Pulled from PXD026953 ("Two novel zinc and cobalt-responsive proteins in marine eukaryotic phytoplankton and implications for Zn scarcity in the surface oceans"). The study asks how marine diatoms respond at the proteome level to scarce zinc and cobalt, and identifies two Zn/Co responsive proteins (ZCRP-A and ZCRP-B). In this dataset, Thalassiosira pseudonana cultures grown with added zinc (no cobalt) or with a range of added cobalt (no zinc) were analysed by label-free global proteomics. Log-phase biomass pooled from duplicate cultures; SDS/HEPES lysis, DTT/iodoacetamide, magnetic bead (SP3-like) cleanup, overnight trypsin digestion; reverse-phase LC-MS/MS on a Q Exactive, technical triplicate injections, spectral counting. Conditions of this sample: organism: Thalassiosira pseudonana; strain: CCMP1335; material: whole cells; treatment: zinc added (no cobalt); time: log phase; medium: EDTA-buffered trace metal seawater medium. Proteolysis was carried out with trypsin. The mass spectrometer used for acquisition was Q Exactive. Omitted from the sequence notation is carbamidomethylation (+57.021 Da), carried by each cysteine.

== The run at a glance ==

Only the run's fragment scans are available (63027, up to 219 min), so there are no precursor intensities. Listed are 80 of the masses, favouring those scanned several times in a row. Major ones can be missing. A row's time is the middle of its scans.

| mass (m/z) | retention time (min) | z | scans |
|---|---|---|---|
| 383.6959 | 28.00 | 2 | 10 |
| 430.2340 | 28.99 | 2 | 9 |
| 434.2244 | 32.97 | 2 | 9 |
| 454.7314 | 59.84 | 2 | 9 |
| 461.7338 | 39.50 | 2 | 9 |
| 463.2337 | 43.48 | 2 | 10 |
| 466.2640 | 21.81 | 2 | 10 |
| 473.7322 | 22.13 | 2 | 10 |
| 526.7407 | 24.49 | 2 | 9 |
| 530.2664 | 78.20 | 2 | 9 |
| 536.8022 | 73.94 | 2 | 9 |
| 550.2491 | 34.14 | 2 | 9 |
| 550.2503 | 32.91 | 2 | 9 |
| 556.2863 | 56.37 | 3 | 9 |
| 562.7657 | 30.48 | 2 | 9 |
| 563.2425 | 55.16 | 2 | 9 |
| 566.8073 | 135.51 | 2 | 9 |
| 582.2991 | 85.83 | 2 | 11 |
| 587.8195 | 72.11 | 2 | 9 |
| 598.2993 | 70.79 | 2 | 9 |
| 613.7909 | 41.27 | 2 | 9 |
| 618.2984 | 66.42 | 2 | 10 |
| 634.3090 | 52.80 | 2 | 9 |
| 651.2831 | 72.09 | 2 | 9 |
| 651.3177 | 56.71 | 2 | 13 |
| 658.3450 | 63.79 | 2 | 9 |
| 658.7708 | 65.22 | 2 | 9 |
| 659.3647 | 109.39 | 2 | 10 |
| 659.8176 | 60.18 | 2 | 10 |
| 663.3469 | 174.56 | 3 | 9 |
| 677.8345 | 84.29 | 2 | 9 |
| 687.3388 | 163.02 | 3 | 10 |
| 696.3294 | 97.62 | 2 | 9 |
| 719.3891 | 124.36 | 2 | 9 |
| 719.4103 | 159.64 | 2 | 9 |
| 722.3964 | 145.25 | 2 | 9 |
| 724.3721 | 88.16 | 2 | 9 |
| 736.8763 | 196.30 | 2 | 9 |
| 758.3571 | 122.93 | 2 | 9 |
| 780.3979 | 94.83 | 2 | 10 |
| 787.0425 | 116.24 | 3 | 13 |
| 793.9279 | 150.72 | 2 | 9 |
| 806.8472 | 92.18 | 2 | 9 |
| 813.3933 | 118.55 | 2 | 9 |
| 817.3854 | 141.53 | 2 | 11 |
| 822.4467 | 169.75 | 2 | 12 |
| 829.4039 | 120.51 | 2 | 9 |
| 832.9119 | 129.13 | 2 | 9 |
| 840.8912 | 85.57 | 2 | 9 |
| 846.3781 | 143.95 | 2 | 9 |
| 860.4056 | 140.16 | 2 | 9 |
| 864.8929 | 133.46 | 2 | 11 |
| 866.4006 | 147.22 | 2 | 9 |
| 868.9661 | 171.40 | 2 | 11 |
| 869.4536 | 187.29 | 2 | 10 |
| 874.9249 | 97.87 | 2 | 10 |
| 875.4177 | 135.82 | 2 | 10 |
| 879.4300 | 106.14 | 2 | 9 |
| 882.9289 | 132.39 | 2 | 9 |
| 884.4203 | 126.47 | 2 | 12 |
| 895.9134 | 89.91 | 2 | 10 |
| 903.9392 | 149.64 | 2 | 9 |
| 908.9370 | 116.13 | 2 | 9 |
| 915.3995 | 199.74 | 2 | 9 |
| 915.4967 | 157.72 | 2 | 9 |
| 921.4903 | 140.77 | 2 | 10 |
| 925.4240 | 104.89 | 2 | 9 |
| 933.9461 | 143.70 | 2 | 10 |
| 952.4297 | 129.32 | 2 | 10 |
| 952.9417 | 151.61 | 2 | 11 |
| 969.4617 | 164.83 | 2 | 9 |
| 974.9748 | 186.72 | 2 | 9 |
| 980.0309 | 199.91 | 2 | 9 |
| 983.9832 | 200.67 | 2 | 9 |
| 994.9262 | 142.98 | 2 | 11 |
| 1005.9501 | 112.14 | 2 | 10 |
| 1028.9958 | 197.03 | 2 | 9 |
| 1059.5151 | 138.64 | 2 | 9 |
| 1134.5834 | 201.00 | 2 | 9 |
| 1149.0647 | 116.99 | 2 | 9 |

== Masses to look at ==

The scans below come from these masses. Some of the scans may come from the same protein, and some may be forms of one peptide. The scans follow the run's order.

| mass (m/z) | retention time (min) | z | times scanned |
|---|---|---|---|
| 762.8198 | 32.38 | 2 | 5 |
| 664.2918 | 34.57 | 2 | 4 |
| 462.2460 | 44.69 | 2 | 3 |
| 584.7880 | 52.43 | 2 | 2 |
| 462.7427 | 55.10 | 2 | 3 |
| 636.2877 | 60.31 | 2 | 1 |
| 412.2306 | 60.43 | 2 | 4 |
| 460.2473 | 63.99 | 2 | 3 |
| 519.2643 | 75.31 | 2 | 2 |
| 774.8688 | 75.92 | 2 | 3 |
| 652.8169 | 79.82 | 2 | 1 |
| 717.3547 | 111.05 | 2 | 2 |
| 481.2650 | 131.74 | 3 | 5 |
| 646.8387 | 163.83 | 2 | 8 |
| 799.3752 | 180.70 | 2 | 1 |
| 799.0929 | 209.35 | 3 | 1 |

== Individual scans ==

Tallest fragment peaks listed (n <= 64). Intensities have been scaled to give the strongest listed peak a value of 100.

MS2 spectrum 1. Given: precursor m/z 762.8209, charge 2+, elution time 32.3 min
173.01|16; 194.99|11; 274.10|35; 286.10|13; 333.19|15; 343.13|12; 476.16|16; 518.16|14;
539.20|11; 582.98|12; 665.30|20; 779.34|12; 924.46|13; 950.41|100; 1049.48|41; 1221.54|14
Fragment assignments: 333.19 y(3), 665.30 y(6), 779.34 y(7), 950.41 y(9), 1049.48 y(10), 1221.54 y(12), 476.16 b(5), 286.10 b(3)-H2O, 343.13 b(4)-H2O, 274.10 TGD internal
Possible identities:
* DSTGDVGNNACTGTR	90%

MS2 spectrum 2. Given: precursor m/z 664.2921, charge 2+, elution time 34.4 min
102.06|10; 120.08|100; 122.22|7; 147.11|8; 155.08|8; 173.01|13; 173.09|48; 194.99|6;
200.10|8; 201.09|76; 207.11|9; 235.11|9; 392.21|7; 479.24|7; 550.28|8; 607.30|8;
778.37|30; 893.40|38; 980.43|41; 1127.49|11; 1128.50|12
Fragment assignments: no assignments
Possible identities: unidentified

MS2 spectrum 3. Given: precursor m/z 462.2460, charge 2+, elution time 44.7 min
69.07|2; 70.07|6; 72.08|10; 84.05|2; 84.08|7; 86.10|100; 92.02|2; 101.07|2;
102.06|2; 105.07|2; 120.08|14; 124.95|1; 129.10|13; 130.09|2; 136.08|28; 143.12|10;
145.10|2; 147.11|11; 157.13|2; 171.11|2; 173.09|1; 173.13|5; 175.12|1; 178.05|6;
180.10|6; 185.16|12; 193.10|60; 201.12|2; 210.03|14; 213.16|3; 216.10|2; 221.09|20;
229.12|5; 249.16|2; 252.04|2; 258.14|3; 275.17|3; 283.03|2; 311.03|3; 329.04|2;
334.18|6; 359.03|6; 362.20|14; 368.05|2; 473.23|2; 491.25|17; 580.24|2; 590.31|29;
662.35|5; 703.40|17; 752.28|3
Fragment assignments: 147.11 y(1), 275.17 y(2), 362.20 y(3), 491.25 y(4), 590.31 y(5), 703.40 y(6), 221.09 b(2), 334.18 b(3), 129.10 y(1)-H2O, 130.09 y(1)-NH3, 258.14 y(2)-NH3, 473.23 y(4)-H2O, 193.10 a(2), 185.16 IV-CO internal, 201.12 VE-CO internal, 213.16 IV internal, 216.10 SQ internal, 229.12 VE internal, 72.08 Imm-V, 84.05 Imm-E-H2O, 84.08 Imm-K-NH3, 86.10 Imm-L/I, 101.07 Imm-Q, 102.06 Imm-E, 136.08 Imm-Y
Possible identities:
* GYIVESQK	99%

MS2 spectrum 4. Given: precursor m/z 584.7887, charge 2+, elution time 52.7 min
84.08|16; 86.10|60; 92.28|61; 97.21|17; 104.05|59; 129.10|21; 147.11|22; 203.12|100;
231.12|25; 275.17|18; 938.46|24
Fragment assignments: 147.11 y(1), 275.17 y(3), 938.46 y(9), 231.12 b(2), 129.10 y(1)-H2O, 203.12 a(2), 84.08 Imm-K-NH3, 86.10 Imm-L/I, 104.05 Imm-M
Possible identities:
* MVNTM[Oxidation]STLAGK	90%

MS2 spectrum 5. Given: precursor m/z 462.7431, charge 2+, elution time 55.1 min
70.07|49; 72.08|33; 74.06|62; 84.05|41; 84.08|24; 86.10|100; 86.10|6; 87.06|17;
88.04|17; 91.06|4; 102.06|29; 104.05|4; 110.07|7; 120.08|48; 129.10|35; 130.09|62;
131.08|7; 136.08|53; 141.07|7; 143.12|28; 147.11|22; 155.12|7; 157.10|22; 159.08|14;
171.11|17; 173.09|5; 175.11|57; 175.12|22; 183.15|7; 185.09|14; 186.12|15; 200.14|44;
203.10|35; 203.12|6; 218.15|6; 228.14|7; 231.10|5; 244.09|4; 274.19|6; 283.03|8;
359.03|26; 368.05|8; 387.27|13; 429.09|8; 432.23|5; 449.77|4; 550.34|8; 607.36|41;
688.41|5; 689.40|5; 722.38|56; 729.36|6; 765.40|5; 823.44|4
Fragment assignments: 175.12 y(1), 274.19 y(2), 387.27 y(3), 550.34 y(4), 607.36 y(5), 722.38 y(6), 823.44 y(7), 203.10 b(2), 185.09 b(2)-H2O, 74.06 a(1), 175.11 a(2), 72.08 Imm-V, 86.10 Imm-L/I, 88.04 Imm-D, 136.08 Imm-Y
Possible identities:
* TTDGYIVR	99%

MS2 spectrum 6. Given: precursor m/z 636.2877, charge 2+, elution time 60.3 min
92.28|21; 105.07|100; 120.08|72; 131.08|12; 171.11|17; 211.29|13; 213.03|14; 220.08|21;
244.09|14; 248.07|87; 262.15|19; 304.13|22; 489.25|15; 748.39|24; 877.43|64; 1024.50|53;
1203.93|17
Fragment assignments: 262.15 y(2), 748.39 y(7), 877.43 y(8), 1024.50 y(9), 248.07 b(2), 220.08 a(2), 244.09 EN internal, 120.08 Imm-F
Possible identities:
* SCFENTGTISR	90%

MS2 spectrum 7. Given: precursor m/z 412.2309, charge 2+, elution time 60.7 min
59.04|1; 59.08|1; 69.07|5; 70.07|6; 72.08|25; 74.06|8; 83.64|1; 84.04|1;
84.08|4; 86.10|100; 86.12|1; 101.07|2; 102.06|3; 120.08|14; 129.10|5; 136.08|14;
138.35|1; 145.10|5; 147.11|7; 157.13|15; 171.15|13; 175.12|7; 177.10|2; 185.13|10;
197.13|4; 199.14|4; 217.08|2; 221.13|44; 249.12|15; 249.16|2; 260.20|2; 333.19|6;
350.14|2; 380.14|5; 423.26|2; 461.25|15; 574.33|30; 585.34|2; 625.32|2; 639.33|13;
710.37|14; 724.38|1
Fragment assignments: 147.11 y(1), 260.20 y(2), 423.26 y(3), 639.33 y(5), 710.37 y(6), 185.13 b(2), 129.10 y(1)-H2O, 157.13 a(2), 217.08 SE internal, 380.14 SEY internal, 84.04 Imm-E-H2O, 84.08 Imm-K-NH3, 86.10 Imm-L/I, 102.06 Imm-E, 136.08 Imm-Y
Possible identities:
* IASEYLK	95%

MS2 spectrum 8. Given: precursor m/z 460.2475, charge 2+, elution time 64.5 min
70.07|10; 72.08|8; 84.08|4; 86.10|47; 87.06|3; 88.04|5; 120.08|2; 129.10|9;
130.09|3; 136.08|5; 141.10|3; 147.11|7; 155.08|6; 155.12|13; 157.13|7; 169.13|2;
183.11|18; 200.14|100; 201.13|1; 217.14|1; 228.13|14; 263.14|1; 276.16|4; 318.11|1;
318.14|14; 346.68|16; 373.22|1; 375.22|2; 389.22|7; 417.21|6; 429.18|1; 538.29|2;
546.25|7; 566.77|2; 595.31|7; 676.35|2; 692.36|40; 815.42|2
Fragment assignments: 147.11 y(1), 276.16 y(2), 375.22 y(3), 538.29 y(4), 595.31 y(5), 692.36 y(6), 346.68 y(6)^2, 228.13 b(2), 129.10 y(1)-H2O, 130.09 y(1)-NH3, 87.06 a(1), 200.14 a(2), 155.08 PG internal, 263.14 YV internal, 318.14 PGY internal, 417.21 PGYV internal, 546.25 PGYVE internal, 70.07 Imm-P, 72.08 Imm-V, 84.08 Imm-K-NH3, 86.10 Imm-L/I, 136.08 Imm-Y
Possible identities:
* NLPGYVEK	99%

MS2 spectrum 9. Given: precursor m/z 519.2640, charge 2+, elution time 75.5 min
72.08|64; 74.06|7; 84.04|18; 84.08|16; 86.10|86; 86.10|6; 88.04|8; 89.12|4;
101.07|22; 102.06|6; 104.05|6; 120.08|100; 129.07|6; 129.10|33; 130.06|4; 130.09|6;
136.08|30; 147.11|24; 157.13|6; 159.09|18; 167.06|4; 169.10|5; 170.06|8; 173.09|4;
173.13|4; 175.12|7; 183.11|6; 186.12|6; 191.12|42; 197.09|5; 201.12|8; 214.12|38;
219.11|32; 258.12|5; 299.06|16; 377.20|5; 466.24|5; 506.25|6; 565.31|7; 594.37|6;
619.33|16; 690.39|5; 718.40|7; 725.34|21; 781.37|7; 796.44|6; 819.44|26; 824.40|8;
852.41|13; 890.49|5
Fragment assignments: 175.12 y(1), 466.24 y(4), 565.31 y(5), 725.34 y(6), 824.40 y(7), 214.12 b(2), 197.09 b(2)-NH3, 186.12 a(2), 72.08 Imm-V, 136.08 Imm-Y
Possible identities:
* VNVCVGAYR	90%
Likely co-fragmented peptide: FATVIETEK, charge 2, m/z 519.28; its peaks: 147.11 y(1), 219.11 b(2), 377.20 y(3), 506.25 y(4), 619.33 y(5), 718.40 y(6), 819.44 y(7), 890.49 y(8)

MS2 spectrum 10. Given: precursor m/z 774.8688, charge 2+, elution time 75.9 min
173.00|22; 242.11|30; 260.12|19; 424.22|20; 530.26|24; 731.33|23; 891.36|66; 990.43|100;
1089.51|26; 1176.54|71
Fragment assignments: 530.26 y(4), 731.33 y(6), 891.36 y(7), 990.43 y(8), 1089.51 y(9), 1176.54 y(10), 260.12 b(3), 242.11 b(3)-H2O
Possible identities:
* TGTLSVVCNSPEER	99%

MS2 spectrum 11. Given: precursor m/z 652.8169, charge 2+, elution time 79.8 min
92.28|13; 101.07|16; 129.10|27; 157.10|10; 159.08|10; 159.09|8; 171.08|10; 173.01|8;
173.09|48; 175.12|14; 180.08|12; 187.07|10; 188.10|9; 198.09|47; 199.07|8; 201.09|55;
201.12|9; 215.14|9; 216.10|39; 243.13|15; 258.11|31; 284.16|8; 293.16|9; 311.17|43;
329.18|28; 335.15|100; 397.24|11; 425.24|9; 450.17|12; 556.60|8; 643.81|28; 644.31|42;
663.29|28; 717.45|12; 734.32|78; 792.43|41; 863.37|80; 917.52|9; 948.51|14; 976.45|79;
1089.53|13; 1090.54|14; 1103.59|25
Fragment assignments: 175.12 y(1), 335.15 y(2), 450.17 y(3), 663.29 y(5), 734.32 y(6), 863.37 y(7), 976.45 y(8), 1089.53 y(9), 216.10 b(2), 329.18 b(3), 198.09 b(2)-H2O, 199.07 b(2)-NH3, 311.17 b(3)-H2O, 425.24 b(4)-NH3, 101.07 a(1), 188.10 a(2), 643.81 precursor-H2O^2, 173.09 EA-CO internal, 201.09 EA internal, 201.12 SI internal, 215.14 IE-CO internal, 243.13 IE internal, 644.31 precursor-H2O^2+i, 1090.54 y(9)+i
Possible identities:
* QSIIEANVDCR	99%

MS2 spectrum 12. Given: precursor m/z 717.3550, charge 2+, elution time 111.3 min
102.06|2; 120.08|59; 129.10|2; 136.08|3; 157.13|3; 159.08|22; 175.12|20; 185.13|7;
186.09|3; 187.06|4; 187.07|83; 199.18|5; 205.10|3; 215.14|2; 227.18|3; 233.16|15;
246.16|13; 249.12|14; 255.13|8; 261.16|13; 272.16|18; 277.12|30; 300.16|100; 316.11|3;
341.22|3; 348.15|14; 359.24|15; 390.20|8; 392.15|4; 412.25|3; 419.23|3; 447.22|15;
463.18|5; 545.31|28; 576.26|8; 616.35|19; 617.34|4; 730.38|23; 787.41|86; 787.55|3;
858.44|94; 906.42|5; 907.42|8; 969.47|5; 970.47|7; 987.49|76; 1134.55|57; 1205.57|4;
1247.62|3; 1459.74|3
Fragment assignments: 175.12 y(1), 246.16 y(2), 359.24 y(3), 545.31 y(5), 616.35 y(6), 730.38 y(7), 787.41 y(8), 858.44 y(9), 987.49 y(10), 1134.55 y(11), 187.07 b(2), 300.16 b(3), 447.22 b(4), 576.26 b(5), 969.47 y(10)-H2O, 970.47 y(10)-NH3, 159.08 a(2), 272.16 a(3), 419.23 a(4), 157.13 AL-CO internal, 185.13 AL internal, 186.09 NA internal, 233.16 LF-CO internal, 249.12 FE-CO internal, 261.16 LF internal, 277.12 FE internal, 348.15 FEA internal, 390.20 LFE internal, 102.06 Imm-E, 120.08 Imm-F
Possible identities:
* DALFEAGNAGEIAR	99%

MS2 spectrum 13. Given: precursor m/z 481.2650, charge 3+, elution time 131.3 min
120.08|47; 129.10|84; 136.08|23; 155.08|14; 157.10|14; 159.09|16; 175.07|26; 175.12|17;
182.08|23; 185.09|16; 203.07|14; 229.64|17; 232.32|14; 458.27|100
Fragment assignments: 175.12 y(1), 458.27 y(4), 229.64 y(4)^2, 203.07 b(2), 175.07 a(2), 157.10 PS-CO internal, 185.09 PS internal, 159.09 Imm-W
Possible identities:
* DSSGKPWILPSVR	70%

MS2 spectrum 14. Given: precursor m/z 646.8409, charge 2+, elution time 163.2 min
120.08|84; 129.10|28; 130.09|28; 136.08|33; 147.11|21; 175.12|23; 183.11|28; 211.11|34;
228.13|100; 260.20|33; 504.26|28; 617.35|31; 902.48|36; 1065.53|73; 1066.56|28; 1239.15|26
Fragment assignments: 147.11 y(1), 260.20 y(2), 504.26 y(4), 617.35 y(5), 902.48 y(8), 1065.53 y(9), 228.13 b(2), 129.10 y(1)-H2O, 130.09 y(1)-NH3, 211.11 b(2)-NH3, 136.08 Imm-Y
Possible identities:
* LNYDGLIEDLK	99%

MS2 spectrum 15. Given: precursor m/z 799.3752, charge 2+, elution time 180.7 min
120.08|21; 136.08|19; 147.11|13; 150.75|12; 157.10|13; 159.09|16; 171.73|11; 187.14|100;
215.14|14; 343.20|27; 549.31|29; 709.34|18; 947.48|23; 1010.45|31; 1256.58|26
Fragment assignments: 147.11 y(1), 549.31 y(5), 709.34 y(6), 1010.45 y(8), 1256.58 y(10), 120.08 Imm-F, 159.09 Imm-W
Possible identities:
* NVQFVDWCPTGFK	90%

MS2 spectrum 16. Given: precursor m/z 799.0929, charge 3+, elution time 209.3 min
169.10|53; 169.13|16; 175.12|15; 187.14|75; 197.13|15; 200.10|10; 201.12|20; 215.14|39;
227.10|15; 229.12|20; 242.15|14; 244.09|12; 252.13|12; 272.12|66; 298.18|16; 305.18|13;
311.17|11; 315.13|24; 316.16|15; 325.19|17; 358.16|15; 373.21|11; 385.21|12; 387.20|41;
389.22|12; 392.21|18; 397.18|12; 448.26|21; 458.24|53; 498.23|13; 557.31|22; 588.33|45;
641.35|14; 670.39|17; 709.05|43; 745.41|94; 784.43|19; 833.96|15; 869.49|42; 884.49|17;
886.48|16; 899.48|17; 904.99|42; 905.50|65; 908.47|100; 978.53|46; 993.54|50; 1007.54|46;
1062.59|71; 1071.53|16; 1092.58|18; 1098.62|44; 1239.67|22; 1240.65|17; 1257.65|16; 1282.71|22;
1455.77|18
Fragment assignments: 305.18 y(3), 392.21 y(4), 588.33 y(6), 993.54 y(9), 1239.67 y(11), 784.43 y(14)^2, 833.96 y(15)^2, 869.49 y(16)^2, 904.99 y(17)^2, 978.53 y(18)^2, 1062.59 y(20)^2, 272.12 b(3), 201.12 y(2)-NH3, 242.15 AAV internal, 316.16 PAF internal, 387.20 PAFA internal, 389.22 FAAV internal, 458.24 PAFAA internal, 557.31 PAFAAV internal, 905.50 y(17)^2+i
Possible identities:
* AAEPAFAAVLSQFVYNKPVSSAK	99%

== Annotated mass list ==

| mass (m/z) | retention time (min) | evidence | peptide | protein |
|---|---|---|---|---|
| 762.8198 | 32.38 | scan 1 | DSTGDVGNNACTGTR | DUF7640 domain-containing protein (B8C8R2) |
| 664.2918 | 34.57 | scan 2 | unknown | - |
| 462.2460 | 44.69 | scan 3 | GYIVESQK | Uncharacterized protein (B8BSY9) |
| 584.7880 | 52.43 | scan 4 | MVNTM[Oxidation]STLAGK | RS3A |
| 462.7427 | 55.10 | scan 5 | TTDGYIVR | RS3A |
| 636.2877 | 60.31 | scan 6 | SCFENTGTISR | DUF7640 domain-containing protein (B8C8R2) |
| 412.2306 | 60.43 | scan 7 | IASEYLK | RS3A |
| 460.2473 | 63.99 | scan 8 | NLPGYVEK | Uncharacterized protein (B8BSY9) |
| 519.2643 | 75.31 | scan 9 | VNVCVGAYR | AAT2 |
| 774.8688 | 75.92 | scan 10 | TGTLSVVCNSPEER | AAT2 |
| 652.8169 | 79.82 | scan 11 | QSIIEANVDCR | RS3A |
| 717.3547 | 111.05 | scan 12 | DALFEAGNAGEIAR | Uncharacterized protein (B8BSY9) |
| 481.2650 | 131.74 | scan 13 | DSSGKPWILPSVR (uncertain) | AAT2, if the peptide is right |
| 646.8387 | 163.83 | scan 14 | LNYDGLIEDLK | AAT2 |
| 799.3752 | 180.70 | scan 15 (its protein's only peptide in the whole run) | NVQFVDWCPTGFK | Tubulin alpha chain (A0A7S3QCG9) (rests on one peptide) |
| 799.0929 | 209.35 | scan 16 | AAEPAFAAVLSQFVYNKPVSSAK | Tpt2 |

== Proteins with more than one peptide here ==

- Scans 1 and 6: 2 peptides of DUF7640 domain-containing protein (THAPSDRAFT_8219, B8C8R2, Thalassiosira pseudonana). These scans cover residues 592-617 of its 1095 residues.
- Scans 3, 8 and 12: 3 peptides of Uncharacterized protein (THAPSDRAFT_20603, B8BSY9, Thalassiosira pseudonana). These scans cover residues 103-116, 119-126 and 130-137 of its 211 residues.
- Scans 4, 5, 7 and 11: 4 peptides of Small ribosomal subunit protein eS1 (RS3A, B8CET5, Thalassiosira pseudonana). These scans cover residues 56-62, 118-136 and 168-178 of its 259 residues.
- Scans 9, 10 and 14: 3 peptides of aspartate transaminase (AAT2, B8BQR8, Thalassiosira pseudonana). These scans cover residues 42-50, 169-179 and 268-281 of its 416 residues. Scan 13 may belong here too.